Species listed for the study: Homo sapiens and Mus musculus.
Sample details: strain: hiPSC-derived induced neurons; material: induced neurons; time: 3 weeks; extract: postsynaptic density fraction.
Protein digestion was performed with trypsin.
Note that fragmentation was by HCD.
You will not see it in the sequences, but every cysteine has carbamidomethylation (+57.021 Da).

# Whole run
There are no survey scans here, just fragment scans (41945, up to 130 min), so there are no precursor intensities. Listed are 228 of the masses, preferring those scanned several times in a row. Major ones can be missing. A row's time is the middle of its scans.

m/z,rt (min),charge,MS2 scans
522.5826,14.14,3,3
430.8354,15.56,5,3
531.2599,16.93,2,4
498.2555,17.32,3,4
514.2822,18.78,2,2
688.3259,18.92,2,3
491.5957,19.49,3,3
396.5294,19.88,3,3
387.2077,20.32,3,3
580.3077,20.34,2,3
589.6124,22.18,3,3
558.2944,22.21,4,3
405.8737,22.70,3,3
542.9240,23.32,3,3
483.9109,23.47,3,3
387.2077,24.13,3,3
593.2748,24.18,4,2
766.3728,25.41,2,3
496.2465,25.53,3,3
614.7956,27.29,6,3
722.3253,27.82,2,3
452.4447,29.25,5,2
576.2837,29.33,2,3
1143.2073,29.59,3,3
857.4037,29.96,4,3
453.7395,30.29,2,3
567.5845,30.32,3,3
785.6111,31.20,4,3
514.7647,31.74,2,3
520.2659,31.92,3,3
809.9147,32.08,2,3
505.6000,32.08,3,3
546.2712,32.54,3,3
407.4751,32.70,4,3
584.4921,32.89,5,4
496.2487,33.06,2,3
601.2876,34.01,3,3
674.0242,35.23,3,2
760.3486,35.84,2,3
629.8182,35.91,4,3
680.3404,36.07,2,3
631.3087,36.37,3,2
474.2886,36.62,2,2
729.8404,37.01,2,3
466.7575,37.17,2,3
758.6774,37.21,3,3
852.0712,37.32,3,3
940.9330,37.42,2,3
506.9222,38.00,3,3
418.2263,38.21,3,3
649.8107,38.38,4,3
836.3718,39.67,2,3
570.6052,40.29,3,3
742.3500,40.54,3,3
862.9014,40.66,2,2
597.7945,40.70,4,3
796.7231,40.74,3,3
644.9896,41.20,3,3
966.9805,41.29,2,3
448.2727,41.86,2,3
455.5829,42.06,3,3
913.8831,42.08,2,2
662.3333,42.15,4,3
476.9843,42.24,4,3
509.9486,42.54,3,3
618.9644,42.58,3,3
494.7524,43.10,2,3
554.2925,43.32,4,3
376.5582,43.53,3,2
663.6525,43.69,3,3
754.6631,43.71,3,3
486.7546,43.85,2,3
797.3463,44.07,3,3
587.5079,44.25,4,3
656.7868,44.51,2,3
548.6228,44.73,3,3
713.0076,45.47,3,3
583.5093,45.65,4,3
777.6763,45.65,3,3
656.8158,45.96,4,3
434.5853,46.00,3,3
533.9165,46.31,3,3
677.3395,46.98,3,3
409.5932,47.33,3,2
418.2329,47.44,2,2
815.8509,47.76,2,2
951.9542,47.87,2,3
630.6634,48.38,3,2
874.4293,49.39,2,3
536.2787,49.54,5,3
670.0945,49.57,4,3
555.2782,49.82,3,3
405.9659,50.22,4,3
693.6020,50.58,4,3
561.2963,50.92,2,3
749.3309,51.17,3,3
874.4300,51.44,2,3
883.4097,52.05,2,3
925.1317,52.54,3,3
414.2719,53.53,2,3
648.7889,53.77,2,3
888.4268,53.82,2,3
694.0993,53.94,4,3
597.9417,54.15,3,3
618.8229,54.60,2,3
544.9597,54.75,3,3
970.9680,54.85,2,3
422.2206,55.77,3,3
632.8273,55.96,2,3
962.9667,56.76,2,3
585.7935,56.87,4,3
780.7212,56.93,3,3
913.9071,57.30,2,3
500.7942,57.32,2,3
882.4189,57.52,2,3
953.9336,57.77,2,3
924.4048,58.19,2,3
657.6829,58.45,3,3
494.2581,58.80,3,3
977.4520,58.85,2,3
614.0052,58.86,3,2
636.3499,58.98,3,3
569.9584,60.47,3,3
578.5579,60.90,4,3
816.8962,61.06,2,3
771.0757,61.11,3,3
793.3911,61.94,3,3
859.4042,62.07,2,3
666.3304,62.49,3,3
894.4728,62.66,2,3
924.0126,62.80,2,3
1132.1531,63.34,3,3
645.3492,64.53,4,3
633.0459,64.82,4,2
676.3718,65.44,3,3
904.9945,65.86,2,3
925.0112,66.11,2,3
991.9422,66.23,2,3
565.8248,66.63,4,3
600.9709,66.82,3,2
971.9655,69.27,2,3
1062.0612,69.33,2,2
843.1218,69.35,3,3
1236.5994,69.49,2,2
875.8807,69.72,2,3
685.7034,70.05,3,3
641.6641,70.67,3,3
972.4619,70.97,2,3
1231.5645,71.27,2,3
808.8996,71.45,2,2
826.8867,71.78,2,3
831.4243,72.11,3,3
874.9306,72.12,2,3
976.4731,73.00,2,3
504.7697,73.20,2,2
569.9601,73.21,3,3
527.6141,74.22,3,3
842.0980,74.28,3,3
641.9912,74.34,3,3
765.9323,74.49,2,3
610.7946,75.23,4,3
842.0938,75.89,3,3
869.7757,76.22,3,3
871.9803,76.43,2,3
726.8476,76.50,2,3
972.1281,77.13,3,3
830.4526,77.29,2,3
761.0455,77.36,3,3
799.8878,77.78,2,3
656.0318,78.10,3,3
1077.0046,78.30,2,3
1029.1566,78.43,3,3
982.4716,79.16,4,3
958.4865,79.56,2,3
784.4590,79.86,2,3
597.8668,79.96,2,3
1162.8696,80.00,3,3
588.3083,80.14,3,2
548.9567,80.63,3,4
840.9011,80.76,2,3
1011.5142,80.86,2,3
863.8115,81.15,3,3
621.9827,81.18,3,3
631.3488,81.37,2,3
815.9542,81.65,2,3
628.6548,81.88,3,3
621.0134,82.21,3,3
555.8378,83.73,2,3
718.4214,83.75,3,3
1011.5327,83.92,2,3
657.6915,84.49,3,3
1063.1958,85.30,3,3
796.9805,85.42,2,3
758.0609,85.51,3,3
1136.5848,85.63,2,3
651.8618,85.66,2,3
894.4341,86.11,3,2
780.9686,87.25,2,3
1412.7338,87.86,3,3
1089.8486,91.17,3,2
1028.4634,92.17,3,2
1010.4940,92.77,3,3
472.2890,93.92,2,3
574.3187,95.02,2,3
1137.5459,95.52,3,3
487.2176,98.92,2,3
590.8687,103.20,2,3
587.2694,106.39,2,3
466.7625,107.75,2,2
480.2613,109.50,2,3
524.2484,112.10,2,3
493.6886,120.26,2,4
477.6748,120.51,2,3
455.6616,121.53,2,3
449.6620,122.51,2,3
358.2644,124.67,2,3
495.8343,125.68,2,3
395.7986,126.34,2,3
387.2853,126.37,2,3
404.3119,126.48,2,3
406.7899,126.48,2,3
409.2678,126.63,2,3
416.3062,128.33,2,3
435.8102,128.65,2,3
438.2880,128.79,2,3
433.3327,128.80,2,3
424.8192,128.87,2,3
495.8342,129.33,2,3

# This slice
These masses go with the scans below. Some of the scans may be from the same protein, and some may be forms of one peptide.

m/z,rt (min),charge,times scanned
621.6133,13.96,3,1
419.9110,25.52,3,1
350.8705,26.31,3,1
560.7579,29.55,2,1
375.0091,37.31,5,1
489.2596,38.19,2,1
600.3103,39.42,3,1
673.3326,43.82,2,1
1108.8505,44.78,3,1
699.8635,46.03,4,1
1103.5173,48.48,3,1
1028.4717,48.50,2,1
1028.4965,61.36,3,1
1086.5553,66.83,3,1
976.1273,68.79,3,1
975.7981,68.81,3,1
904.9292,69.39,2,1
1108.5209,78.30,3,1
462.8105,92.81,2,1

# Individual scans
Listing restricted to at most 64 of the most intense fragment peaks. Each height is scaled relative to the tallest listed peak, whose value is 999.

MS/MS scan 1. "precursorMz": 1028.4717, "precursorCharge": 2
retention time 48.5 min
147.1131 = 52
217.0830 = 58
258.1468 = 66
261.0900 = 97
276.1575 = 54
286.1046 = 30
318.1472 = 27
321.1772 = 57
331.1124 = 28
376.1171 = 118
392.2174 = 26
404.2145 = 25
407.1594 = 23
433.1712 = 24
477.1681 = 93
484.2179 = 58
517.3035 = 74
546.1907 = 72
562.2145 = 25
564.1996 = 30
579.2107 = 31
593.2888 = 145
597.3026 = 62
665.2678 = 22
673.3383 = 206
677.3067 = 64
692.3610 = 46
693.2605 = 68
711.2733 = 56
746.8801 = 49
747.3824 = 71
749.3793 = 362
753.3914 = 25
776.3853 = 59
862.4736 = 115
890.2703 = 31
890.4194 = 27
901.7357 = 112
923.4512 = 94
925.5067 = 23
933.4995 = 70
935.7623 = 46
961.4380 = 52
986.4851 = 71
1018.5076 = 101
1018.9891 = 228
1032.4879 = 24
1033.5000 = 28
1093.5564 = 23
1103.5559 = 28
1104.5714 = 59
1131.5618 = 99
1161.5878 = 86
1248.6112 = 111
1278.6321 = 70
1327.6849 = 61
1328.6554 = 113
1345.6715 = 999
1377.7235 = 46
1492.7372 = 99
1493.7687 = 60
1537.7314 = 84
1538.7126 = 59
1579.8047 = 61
Explained peaks:
1345.6715: y15
749.3793: y8
673.3383: y15 2+
593.2888: y6
376.1171: b3
862.4736: y9
1328.6554: y15-NH3
1248.6112: y14
1492.7372: y16
261.0900: b2
477.1681: b4
1161.5878: y13
546.1907: b5-H2O
747.3824: y16 2+ isotope
933.4995: y10
693.2605: b6-H2O
1104.5714: y12
484.2179: int PSGGNA
217.0830: int DT
321.1772: y3
711.2733: b6
147.1131: y1
746.8801: y16 2+
692.3610: y7
564.1996: b5
392.2174: y4
Proposed peptides:
1. MEDTSFPSGGNAIGVNSASSK, confident
Source protein: Protein enabled homolog (ENAH, Q8N8S7)

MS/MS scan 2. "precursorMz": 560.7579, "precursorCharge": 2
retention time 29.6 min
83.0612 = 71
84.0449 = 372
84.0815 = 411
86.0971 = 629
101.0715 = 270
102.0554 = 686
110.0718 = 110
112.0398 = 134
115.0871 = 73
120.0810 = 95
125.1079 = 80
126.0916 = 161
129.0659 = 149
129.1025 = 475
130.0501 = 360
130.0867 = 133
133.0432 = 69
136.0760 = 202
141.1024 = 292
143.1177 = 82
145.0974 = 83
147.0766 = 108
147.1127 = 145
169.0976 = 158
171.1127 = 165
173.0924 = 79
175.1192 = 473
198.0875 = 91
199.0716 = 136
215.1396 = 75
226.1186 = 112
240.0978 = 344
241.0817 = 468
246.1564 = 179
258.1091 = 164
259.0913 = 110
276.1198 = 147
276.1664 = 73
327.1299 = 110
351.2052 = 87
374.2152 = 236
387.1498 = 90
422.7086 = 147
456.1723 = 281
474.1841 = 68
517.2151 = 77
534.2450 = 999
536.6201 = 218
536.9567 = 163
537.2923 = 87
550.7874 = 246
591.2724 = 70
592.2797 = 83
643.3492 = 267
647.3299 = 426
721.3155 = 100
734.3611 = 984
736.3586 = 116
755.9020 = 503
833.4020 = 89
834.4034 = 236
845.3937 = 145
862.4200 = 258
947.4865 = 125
Explained peaks:
534.2450: y4
734.3611: y6
102.0554: a1
86.0971: Imm-L/I
175.1192: y1
241.0817: b2-H2O
647.3299: y5
84.0449: Imm-E-H2O
130.0501: b1
240.0978: int EQ-H2O
456.1723: b4-H2O
101.0715: Imm-Q
862.4200: y7
374.2152: y3
246.1564: y2
258.1091: int EQ
422.7086: y7-H2O 2+
845.3937: y7-NH3
259.0913: b2
387.1498: b3
517.2151: y4-NH3
133.0432: Imm-C(cam)
474.1841: b4
Proposed peptides:
1. (+42.01)-SEQSICQAR, confident
Source protein: Protein enabled homolog (ENAH, Q8N8S7) (or a close relative)

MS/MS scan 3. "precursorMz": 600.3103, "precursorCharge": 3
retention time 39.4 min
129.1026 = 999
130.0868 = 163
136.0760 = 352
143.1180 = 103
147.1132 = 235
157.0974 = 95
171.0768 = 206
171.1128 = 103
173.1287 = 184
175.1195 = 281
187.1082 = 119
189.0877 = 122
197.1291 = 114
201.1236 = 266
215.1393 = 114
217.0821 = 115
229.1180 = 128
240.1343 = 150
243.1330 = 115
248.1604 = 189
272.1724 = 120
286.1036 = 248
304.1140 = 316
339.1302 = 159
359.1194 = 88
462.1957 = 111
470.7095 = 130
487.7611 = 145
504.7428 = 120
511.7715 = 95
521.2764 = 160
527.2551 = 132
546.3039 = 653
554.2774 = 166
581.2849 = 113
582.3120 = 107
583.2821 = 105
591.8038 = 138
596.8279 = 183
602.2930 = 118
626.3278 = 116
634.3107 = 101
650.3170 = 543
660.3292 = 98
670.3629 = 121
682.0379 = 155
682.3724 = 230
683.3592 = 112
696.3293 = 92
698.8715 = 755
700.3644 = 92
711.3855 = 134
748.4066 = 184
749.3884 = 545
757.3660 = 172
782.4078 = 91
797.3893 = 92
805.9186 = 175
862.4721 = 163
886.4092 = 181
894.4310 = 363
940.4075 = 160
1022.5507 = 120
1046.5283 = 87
Explained peaks:
698.8715: y13 2+
546.3039: y10 2+
304.1140: b3
175.1195: y1
286.1036: b3-H2O
171.0768: b2-H2O
748.4066: y14 2+
596.8279: y11 2+
805.9186: y15 2+
189.0877: b2
670.3629: y12 2+
272.1724: y2
Proposed peptides:
1. STDVGFTPPSSPPTRPR, confident
Source protein: Kinesin-like protein KIF21B (KIF21B, O75037)
Likely interfering peptide: DGKHATDTNLVECLTK, 3+, precursor 601.30. Ions: y1 147.1132, y2 248.1604, y4 521.2764, y5 650.3170, y6 749.3884, y7 862.4721

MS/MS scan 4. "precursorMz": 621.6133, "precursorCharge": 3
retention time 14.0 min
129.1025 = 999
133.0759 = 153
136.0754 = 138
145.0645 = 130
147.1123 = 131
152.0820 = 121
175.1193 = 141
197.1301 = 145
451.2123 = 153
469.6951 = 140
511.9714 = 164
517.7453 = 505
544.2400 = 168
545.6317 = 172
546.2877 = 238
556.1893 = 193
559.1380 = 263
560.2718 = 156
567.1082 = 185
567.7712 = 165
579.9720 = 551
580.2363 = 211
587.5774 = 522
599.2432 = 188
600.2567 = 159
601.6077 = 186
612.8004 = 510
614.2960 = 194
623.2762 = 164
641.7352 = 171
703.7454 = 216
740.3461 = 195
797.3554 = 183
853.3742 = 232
Explained peaks: nothing assigned
Proposed peptides: no reliable match

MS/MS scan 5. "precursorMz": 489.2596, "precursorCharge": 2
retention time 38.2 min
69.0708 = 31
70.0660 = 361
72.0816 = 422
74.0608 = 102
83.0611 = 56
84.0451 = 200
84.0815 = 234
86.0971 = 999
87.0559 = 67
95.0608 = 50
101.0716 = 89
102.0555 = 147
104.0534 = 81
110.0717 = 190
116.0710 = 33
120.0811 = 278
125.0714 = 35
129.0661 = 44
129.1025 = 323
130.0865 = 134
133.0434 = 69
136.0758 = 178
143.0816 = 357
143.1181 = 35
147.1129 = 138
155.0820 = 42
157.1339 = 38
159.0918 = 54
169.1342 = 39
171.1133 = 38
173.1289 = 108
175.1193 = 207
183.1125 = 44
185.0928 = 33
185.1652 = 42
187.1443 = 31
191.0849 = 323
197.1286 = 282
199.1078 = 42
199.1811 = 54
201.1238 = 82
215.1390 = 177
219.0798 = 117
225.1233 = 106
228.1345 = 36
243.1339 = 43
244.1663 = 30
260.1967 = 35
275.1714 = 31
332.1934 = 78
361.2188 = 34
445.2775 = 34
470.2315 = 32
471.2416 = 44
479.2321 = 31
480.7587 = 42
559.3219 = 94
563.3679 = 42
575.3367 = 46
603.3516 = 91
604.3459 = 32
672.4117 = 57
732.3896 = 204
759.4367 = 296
Explained peaks:
86.0971: Imm-L/I
129.1025: y1-H2O
191.0849: a2
759.4367: y8
84.0815: Imm-K-NH3
147.1129: y1
130.0865: y1-NH3
219.0798: b2
559.3219: y6
201.1238: y2-NH3
104.0534: Imm-M
332.1934: y4
87.0559: Imm-N
228.1345: int IGG
445.2775: y5
275.1714: y3
Proposed peptides:
1. SMSLNIGGAK, confident
Source protein: Phosphatidylinositol 4-kinase alpha (PI4KA, P42356) (or a close relative)

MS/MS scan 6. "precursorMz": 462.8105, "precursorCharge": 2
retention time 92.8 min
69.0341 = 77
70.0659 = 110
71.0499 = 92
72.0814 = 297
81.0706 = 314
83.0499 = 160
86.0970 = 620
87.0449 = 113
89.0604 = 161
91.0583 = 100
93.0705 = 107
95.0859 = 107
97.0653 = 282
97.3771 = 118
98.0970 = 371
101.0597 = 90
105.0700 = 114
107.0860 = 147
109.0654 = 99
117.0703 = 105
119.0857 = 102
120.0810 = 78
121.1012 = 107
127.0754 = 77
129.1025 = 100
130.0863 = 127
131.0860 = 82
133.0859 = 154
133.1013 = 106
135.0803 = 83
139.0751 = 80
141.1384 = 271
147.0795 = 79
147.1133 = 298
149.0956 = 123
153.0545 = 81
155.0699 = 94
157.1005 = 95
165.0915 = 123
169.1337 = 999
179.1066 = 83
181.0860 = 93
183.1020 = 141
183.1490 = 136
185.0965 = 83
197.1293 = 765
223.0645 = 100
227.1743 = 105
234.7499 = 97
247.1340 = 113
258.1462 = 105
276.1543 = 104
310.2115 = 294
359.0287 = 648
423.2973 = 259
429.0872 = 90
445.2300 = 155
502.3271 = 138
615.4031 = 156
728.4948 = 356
Explained peaks:
169.1337: a2
197.1293: b2
86.0970: Imm-L/I
728.4948: y6
147.1133: y1
72.0814: Imm-V
310.2115: b3
423.2973: b4
615.4031: y5
502.3271: y4
130.0863: y1-NH3
70.0659: Imm-P
227.1743: int LL
129.1025: y1-H2O
Proposed peptides:
1. VPLLEILK, confident
Source protein: Probable helicase senataxin (SETX, Q7Z333)

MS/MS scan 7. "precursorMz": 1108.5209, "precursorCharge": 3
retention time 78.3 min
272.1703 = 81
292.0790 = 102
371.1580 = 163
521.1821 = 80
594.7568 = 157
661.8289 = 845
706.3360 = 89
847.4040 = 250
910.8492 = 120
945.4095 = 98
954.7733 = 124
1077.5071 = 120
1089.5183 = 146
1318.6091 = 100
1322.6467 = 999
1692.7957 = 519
Explained peaks:
1322.6467: y12
661.8289: y12 2+
1692.7957: y16
371.1580: int PDGT
292.0790: b2
945.4095: b8
521.1821: b4
Proposed peptides:
1. MCTQPDLVNEAVTGLPDGTPPSSEYETLTAK via the M+2 peak, possible
2. MCTQPDLVN(+0.98)EAVTGLPDGTPPSSEYETLTAK via the M+1 peak, unlikely
The extra dalton could be deamidation or an isotope peak.
Source protein: Kinesin-like protein KIF21B (KIF21B, O75037), if the peptide is right

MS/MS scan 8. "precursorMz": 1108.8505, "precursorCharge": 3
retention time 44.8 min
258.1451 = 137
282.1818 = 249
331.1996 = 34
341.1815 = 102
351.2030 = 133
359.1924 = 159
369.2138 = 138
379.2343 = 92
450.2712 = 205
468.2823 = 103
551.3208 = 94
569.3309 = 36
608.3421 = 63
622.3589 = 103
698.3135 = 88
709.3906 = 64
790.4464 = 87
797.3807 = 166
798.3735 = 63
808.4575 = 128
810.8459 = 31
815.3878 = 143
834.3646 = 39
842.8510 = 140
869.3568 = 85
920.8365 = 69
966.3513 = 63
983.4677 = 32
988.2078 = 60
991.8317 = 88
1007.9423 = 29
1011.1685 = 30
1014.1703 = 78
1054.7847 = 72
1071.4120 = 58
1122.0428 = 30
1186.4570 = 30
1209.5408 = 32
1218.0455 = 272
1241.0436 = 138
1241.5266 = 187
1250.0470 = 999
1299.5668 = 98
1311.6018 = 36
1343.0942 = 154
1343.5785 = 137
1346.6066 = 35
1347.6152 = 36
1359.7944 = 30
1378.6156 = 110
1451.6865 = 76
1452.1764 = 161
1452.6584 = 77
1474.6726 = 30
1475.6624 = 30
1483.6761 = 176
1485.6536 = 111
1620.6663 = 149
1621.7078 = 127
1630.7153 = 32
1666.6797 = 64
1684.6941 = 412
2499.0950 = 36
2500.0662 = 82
Explained peaks:
1250.0470: y24 2+
1684.6941: y15
1218.0455: y24-CH4SO 2+
282.1818: int PIA
1241.5266: y24-NH3 2+
1483.6761: y29 2+
1452.1764: b30-NH3 2+
359.1924: b4
1343.0942: y26 2+
842.8510: y15 2+
1241.0436: y24-H2O 2+
369.2138: int GTPI
258.1451: b3
808.4575: b9-H2O
1378.6156: y27 2+
622.3589: b7-H2O
468.2823: int PIASV
341.1815: b4-H2O
1299.5668: y25 2+
551.3208: b6-H2O
869.3568: y7
1451.6865: b30-H2O 2+
1666.6797: y15-H2O
709.3906: b8-H2O
1071.4120: y9
569.3309: b6
2499.0950: y24
1346.6066: y27-CH4SO 2+
331.1996: a4
810.8459: y15-CH4SO 2+
1186.4570: y10
1474.6726: y29-H2O 2+
Proposed peptides:
1. TVGTPIASVPGSTNTGTVPGSEKDSDSM(+15.99)ETEEK, probable
Source protein: 26S proteasome non-ATPase regulatory subunit 1 (PSMD1, Q99460)

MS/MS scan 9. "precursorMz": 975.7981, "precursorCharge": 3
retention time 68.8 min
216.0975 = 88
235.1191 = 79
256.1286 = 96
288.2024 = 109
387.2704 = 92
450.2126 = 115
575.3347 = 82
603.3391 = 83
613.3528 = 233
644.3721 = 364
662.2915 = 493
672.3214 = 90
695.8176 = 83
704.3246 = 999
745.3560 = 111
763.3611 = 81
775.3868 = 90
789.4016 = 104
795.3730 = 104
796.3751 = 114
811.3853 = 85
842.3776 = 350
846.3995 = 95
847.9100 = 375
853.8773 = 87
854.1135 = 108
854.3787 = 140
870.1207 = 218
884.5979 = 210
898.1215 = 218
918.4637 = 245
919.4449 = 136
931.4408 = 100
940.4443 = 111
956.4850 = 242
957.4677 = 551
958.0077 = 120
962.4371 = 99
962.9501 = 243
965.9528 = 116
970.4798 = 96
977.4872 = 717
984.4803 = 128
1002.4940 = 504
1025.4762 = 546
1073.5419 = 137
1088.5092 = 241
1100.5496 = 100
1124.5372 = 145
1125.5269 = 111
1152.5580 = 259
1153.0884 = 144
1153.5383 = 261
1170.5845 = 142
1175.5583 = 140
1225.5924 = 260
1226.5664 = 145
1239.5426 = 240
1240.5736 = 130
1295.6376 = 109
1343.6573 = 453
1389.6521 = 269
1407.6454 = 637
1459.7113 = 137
Explained peaks:
704.3246: y13 2+
1407.6454: y13
1002.4940: b11
1389.6521: y13-H2O
1152.5580: b13-H2O
918.4637: y8
1239.5426: y11
1170.5845: b13
1175.5583: y11-CH4SO
984.4803: b11-H2O
745.3560: b8-H2O
1125.5269: y23 2+
288.2024: y2
789.4016: y7
931.4408: b10
962.4371: y19 2+
256.1286: int ASP
387.2704: y3
672.3214: y13-CH4SO 2+
216.0975: int GAS
603.3391: y5
695.8176: y13-NH3 2+
763.3611: b8
Proposed peptides:
1. SPYSLGASPAAPAFGGSPASSM(+15.99)EDASEVIR, probable
Source protein: Kinesin-like protein KIF21B (KIF21B, O75037)

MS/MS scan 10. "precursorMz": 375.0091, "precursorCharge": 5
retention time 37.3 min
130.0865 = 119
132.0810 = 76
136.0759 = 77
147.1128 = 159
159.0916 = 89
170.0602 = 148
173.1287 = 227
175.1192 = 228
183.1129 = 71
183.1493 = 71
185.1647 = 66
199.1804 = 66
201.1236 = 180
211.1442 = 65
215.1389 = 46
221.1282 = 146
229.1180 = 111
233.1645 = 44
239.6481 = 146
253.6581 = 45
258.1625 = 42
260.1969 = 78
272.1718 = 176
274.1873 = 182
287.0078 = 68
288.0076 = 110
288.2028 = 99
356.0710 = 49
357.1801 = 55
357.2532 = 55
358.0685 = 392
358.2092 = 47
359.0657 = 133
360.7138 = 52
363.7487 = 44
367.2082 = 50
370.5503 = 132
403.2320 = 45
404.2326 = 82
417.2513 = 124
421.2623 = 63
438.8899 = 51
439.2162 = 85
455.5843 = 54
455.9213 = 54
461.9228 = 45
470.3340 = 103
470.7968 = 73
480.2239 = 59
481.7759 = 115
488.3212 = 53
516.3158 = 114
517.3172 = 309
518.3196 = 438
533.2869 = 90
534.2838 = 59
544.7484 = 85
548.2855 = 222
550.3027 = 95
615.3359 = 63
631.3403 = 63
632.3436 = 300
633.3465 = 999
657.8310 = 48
Explained peaks:
147.1128: y1
130.0865: y1-NH3
550.3027: b5
260.1969: y2
199.1804: a2
357.2532: y3
438.8899: b11 3+
657.8310: b11 2+
Proposed peptides:
1. ILHDADRIHNELSPLK, probable
Source protein: Phosphatidylinositol 4-kinase alpha (PI4KA, P42356)

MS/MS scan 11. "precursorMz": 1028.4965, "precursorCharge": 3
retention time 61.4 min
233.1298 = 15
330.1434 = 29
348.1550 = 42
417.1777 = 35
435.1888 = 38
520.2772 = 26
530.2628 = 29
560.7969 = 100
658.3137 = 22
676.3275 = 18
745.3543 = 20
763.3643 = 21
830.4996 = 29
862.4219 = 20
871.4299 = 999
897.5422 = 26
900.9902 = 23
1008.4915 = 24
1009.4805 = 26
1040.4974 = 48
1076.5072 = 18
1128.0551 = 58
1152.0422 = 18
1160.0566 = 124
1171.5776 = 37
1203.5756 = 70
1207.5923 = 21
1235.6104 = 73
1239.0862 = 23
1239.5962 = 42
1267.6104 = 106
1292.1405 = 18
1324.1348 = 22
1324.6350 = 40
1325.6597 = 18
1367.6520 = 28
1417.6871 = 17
Explained peaks:
1160.0566: y23 2+
1267.6104: y26 2+
1235.6104: y26-CH4SO 2+
1203.5756: y24 2+
1128.0551: y23-CH4SO 2+
1040.4974: y20 2+
348.1550: b3
1239.5962: y25 2+ isotope
1324.6350: y27 2+ isotope
435.1888: b4
1171.5776: y24-CH4SO 2+
417.1777: b4-H2O
530.2628: b5-H2O
830.4996: y7
330.1434: b3-H2O
1367.6520: y28 2+
1008.4915: y20-CH4SO 2+
1239.0862: y25 2+
658.3137: b7-H2O
1324.1348: y27 2+
763.3643: b8
745.3543: b8-H2O
676.3275: b7
1292.1405: y27-CH4SO 2+
Proposed peptides:
1. SPYSLGASPAAPAFGGSPASSM(+15.99)EDASEVIRR via the M+2 peak, probable
Source protein: Kinesin-like protein KIF21B (KIF21B, O75037)

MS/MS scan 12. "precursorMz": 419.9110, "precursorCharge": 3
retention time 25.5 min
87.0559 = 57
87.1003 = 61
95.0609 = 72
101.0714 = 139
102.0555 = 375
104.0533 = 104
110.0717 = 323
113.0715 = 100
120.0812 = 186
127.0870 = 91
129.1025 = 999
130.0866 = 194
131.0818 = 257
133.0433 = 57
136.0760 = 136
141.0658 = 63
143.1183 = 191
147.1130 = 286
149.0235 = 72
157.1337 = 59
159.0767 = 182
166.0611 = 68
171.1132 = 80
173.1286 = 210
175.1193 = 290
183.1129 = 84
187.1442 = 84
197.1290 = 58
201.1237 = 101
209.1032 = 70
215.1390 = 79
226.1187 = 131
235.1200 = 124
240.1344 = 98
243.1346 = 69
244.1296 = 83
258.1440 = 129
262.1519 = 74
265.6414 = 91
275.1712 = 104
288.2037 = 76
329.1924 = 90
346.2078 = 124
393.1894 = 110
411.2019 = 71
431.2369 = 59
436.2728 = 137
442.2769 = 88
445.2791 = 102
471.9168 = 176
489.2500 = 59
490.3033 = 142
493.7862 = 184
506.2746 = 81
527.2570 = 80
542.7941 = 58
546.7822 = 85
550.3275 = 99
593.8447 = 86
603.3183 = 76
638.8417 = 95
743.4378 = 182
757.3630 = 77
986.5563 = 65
Explained peaks:
129.1025: y1-H2O
147.1130: y1
131.0818: a2
130.0866: y1-NH3
493.7862: y9 2+
159.0767: b2
743.4378: y7
101.0714: Imm-Q
436.2728: y8 2+
258.1440: b5 2+
346.2078: y3
275.1712: y2
445.2791: y4
550.3275: y10 2+
593.8447: y11 2+
986.5563: y9
141.0658: b2-H2O
Proposed peptides:
1. ASIDKGLQVAQK, confident
Source protein: Kinesin-like protein KIF21B (KIF21B, O75037)

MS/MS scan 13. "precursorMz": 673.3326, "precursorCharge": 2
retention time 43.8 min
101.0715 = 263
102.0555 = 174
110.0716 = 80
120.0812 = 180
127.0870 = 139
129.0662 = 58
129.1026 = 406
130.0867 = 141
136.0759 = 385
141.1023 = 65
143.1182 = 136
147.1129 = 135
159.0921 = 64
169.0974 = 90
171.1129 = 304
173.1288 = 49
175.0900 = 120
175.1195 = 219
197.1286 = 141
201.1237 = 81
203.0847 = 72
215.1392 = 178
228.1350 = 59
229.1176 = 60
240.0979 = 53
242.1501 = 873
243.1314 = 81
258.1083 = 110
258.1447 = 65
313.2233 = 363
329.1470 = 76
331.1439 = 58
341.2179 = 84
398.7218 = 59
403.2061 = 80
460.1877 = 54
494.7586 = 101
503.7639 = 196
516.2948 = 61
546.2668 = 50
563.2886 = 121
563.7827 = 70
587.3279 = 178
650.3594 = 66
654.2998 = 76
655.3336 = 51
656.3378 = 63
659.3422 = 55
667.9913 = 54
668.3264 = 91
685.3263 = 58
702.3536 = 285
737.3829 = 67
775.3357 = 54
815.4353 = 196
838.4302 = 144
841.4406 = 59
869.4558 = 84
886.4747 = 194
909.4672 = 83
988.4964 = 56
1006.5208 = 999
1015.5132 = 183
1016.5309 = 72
Explained peaks:
702.3536: y6
101.0715: Imm-Q
175.1195: y1
815.4353: y7
886.4747: y8
1015.5132: y9
587.3279: y5
102.0555: Imm-E
563.2886: y10-H2O 2+
175.0900: a2
869.4558: y8-NH3
403.2061: y3
329.1470: int QEA
203.0847: b2
563.7827: y10-NH3 2+
516.2948: y4
685.3263: y6-NH3
331.1439: b3
460.1877: b4
Proposed peptides:
1. AMQEAIDAINNR, confident
Source protein: Kinesin-like protein KIF21B (KIF21B, O75037)

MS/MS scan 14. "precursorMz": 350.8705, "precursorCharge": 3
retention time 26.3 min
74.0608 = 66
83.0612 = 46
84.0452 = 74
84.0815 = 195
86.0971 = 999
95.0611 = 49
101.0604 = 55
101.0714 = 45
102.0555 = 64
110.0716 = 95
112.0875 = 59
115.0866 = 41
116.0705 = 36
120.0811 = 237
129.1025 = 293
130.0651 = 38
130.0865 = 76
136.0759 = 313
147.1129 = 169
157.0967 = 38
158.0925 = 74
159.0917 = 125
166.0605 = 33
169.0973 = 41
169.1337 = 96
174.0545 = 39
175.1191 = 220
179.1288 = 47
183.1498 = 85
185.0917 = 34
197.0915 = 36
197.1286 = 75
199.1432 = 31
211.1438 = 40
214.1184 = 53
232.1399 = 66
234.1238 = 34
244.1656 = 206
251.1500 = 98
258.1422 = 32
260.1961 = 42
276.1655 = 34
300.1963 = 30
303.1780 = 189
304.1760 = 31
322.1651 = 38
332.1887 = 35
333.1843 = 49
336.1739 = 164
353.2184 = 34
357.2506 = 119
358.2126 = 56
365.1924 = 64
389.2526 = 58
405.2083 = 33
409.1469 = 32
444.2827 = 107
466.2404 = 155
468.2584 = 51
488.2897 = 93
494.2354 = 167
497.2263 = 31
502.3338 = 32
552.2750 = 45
Against scan 10, the neutral mass is about 820.42 Da lighter. Recurring here: that scan's y1, y2 and y3.
Explained peaks:
86.0971: Imm-L/I
129.1025: y1-H2O
84.0815: Imm-K-NH3
147.1129: y1
494.2354: b4
466.2404: a4
357.2506: y3
444.2827: y4
251.1500: b2
110.0716: Imm-H
130.0865: y1-NH3
84.0452: Imm-E-H2O
74.0608: y1 2+
365.1924: b3
102.0555: Imm-E
179.1288: y3 2+
260.1961: y2
Proposed peptides:
1. IHNELSPLK, confident
Source protein: Phosphatidylinositol 4-kinase alpha (PI4KA, P42356)

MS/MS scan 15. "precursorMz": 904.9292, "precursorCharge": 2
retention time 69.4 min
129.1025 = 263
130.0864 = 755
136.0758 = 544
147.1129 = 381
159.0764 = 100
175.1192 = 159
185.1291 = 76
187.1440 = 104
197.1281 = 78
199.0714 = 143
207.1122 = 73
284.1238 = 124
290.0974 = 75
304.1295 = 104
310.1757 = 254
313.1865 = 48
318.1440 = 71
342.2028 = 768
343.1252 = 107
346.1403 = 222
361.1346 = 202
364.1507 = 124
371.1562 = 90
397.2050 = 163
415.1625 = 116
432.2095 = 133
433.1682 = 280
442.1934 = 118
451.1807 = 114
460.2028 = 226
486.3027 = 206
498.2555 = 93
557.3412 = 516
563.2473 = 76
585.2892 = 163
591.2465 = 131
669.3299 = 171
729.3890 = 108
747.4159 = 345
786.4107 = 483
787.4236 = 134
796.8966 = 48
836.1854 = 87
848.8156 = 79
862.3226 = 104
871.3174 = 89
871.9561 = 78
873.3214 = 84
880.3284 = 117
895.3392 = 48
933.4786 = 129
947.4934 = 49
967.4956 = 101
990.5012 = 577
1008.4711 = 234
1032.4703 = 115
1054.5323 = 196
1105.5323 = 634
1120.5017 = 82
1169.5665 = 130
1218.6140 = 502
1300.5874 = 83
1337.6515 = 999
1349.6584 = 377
Explained peaks: nothing assigned
Proposed peptides: none found

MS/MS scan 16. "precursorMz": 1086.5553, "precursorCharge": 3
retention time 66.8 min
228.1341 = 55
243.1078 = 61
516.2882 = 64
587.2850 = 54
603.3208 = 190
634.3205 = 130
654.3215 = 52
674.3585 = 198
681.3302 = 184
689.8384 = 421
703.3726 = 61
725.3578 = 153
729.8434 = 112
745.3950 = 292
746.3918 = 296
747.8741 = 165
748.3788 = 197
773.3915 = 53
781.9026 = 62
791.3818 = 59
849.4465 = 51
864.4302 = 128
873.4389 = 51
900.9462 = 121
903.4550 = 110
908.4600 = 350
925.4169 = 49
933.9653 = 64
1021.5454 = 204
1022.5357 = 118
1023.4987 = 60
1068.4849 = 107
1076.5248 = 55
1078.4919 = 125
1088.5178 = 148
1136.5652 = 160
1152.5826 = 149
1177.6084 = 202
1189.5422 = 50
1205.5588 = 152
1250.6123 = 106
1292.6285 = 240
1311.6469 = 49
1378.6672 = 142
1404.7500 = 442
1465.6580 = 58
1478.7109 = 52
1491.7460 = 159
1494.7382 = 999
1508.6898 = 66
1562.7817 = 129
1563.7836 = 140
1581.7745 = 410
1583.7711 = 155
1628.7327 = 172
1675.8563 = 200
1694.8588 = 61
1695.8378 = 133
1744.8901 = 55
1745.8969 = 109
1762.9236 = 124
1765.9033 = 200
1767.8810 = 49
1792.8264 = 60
Explained peaks:
1494.7382: y15
689.8384: b13 2+
1581.7745: y16
908.4600: y9
746.3918: b14 2+
745.3950: y8
1292.6285: y13-H2O
1021.5454: y10
1765.9033: y18
1675.8563: b16
674.3585: y7
748.3788: y15 2+ isotope
603.3208: y6
681.3302: b13-NH3 2+
747.8741: y15 2+
1136.5652: b11
1491.7460: b14
1152.5826: y11
1378.6672: b13
1563.7836: y16-H2O
1562.7817: b15
1762.9236: b17
1745.8969: b17-NH3
1250.6123: b12
516.2882: y5
781.9026: b15 2+
243.1078: int NQ
1694.8588: y17
1023.4987: b10
791.3818: y16 2+
228.1341: int IN
1744.8901: b17-H2O
587.2850: int PSGTML
773.3915: b15-NH3 2+
873.4389: b17-NH3 2+
Proposed peptides:
1. AITSAQGEHQINQIALSPSGTMLYAASGNAVR via the M+1 peak, probable
Source protein: Kinesin-like protein KIF21B (KIF21B, O75037)

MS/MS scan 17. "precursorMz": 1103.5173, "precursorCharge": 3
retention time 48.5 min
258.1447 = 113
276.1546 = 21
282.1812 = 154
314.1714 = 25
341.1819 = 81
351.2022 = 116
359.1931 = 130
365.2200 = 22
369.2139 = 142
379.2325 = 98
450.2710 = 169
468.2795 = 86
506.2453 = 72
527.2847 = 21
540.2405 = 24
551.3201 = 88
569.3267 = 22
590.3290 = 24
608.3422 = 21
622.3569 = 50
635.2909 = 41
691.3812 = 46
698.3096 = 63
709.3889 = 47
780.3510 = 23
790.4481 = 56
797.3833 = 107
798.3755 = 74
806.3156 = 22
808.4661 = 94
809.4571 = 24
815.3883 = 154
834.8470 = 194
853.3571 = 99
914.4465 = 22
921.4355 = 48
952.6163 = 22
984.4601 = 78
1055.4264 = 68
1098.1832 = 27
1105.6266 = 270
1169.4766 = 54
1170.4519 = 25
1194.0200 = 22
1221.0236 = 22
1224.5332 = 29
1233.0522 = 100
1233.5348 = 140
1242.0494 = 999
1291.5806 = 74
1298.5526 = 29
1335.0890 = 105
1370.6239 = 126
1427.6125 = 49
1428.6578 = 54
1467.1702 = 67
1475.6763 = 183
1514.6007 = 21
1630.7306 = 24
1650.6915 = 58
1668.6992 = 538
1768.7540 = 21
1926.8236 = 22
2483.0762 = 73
Against scan 8, the neutral mass is about 16.00 Da lighter. Recurring here: that scan's b3, b4 and b6. Moved by the same mass, divided by the ion's charge: that scan's y7 to 853.3571, y9 to 1055.4264, y10 to 1170.4519, y15 to 1668.6992, y15 2+ to 834.8470.
Explained peaks:
1242.0494: y24 2+
1668.6992: y15
834.8470: y15 2+
1475.6763: y29 2+
282.1812: int PIA
369.2139: int GTPI
1233.5348: y24-NH3 2+
359.1931: b4
1370.6239: y27 2+
258.1447: b3
1335.0890: y26 2+
1233.0522: y24-H2O 2+
853.3571: y7
808.4661: b9-H2O
551.3201: b6-H2O
468.2795: int PIASV
341.1819: b4-H2O
1291.5806: y25 2+
2483.0762: y24
506.2453: y4
1055.4264: y9
1467.1702: y29-NH3 2+
1650.6915: y15-H2O
622.3569: b7-H2O
1427.6125: y12
709.3889: b8-H2O
635.2909: y5
1298.5526: y11
1170.4519: y10
569.3267: b6
276.1546: y2
1514.6007: y13
Proposed peptides:
1. TVGTPIASVPGSTNTGTVPGSEKDSDSMETEEK, confident
Source protein: 26S proteasome non-ATPase regulatory subunit 1 (PSMD1, Q99460)

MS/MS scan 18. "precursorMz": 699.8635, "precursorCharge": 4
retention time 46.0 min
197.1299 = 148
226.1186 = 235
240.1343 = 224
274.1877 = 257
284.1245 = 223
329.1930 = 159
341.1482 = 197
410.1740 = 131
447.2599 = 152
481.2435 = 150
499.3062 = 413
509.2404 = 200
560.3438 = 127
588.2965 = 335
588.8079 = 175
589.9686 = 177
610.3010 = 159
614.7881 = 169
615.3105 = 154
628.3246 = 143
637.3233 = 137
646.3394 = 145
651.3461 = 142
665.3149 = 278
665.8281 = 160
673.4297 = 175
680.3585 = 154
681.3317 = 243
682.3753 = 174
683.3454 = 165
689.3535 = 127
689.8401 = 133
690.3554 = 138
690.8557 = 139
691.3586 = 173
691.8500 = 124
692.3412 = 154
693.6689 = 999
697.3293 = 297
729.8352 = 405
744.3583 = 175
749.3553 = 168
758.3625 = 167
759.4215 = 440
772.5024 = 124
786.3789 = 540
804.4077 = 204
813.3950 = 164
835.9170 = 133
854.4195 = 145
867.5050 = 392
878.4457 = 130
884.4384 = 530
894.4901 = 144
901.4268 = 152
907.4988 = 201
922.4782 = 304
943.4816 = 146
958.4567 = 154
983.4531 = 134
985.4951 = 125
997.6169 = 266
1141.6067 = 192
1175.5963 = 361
Explained peaks:
499.3062: y9 2+
997.6169: y9
240.1343: b2-H2O
673.4297: y6
682.3753: y13-H2O 2+
614.7881: b10 2+
749.3553: b13-H2O 2+
758.3625: b13 2+
447.2599: y4
560.3438: y5
772.5024: y7
Proposed peptides:
1. EKIEGCHICTSVTPGEPQVLLGKDK via the M+1 peak, probable
Source protein: Kinesin-like protein KIF21B (KIF21B, O75037)

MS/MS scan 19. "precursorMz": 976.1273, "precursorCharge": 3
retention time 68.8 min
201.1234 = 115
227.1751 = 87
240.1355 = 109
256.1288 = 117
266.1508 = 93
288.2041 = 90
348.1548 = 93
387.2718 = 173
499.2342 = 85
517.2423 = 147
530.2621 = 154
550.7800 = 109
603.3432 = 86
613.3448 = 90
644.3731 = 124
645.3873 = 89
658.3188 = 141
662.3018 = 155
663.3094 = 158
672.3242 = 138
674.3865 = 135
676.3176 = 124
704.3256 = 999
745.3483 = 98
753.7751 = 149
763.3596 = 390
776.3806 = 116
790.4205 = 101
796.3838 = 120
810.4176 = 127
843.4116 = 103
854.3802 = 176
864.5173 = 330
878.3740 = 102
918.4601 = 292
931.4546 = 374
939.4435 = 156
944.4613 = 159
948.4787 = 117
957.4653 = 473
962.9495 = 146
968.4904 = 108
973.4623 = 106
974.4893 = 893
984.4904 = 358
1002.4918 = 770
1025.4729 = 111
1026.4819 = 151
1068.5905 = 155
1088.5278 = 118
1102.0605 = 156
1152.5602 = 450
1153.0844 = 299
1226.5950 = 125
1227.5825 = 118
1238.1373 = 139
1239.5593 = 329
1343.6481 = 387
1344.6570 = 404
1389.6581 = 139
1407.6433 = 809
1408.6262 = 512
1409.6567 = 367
Explained peaks:
704.3256: y13 2+
974.4893: a11
1407.6433: y13
1002.4918: b11
1152.5602: b13-H2O
1344.6570: y13-CH4SO isotope
763.3596: b8
1343.6481: y13-CH4SO
931.4546: b10
984.4904: b11-H2O
1239.5593: y11
918.4601: y8
387.2718: y3
530.2621: b5-H2O
517.2423: int PAFGGS
658.3188: b7-H2O
1389.6581: y13-H2O
672.3242: y13-CH4SO 2+
674.3865: y6
676.3176: b7
1088.5278: y10-CH4SO
256.1288: int ASP
201.1234: int SL
240.1355: int PAA
745.3483: b8-H2O
348.1548: b3
288.2041: y2
603.3432: y5
Proposed peptides:
1. SPYSLGASPAAPAFGGSPASSM(+15.99)EDASEVIR via the M+1 peak, probable
Source protein: Kinesin-like protein KIF21B (KIF21B, O75037)

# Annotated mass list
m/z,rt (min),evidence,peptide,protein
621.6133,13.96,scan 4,not assigned,-
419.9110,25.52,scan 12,ASIDKGLQVAQK,KIF21B
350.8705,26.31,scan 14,IHNELSPLK,PI4KA
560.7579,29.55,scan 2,(+42.01)-SEQSICQAR,ENAH (or a close relative)
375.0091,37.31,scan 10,ILHDADRIHNELSPLK,PI4KA
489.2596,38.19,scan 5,SMSLNIGGAK,PI4KA (or a close relative)
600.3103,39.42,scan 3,STDVGFTPPSSPPTRPR,KIF21B
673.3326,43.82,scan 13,AMQEAIDAINNR,KIF21B
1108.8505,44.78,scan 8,TVGTPIASVPGSTNTGTVPGSEKDSDSM(+15.99)ETEEK,PSMD1
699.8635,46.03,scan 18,EKIEGCHICTSVTPGEPQVLLGKDK via the M+1 peak,KIF21B
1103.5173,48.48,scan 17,TVGTPIASVPGSTNTGTVPGSEKDSDSMETEEK,PSMD1
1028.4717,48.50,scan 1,MEDTSFPSGGNAIGVNSASSK,ENAH
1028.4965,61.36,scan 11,SPYSLGASPAAPAFGGSPASSM(+15.99)EDASEVIRR via the M+2 peak,KIF21B
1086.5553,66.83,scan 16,AITSAQGEHQINQIALSPSGTMLYAASGNAVR via the M+1 peak,KIF21B
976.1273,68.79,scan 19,SPYSLGASPAAPAFGGSPASSM(+15.99)EDASEVIR via the M+1 peak,KIF21B
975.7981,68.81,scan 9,SPYSLGASPAAPAFGGSPASSM(+15.99)EDASEVIR,KIF21B
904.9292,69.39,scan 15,not assigned,-
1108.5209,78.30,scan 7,MCTQPDLVNEAVTGLPDGTPPSSEYETLTAK via the M+2 peak (only a guess),"KIF21B, if the peptide is right"
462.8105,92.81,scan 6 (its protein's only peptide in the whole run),VPLLEILK,SETX (rests on one peptide)

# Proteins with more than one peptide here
- Scans 1 and 2: 2 peptides of Protein enabled homolog (ENAH, Q8N8S7). These scans cover residues 2-10 and 407-427 of its 591 residues. 1 of the peptides could also come from a close relative.
- Scans 3, 9, 11, 12, 13, 16, 18 and 19: 7 peptides of Kinesin-like protein KIF21B (KIF21B, O75037). These scans cover residues 22-46, 440-451, 513-543, 1040-1051, 1231-1247 and 1405-1436 of its 1637 residues. Scan 7 may belong here too.
- Scans 5, 10 and 14: 3 peptides of Phosphatidylinositol 4-kinase alpha (PI4KA, P42356). These scans cover residues 417-432 and 1327-1336 of its 2102 residues. 1 of the peptides could also come from a close relative.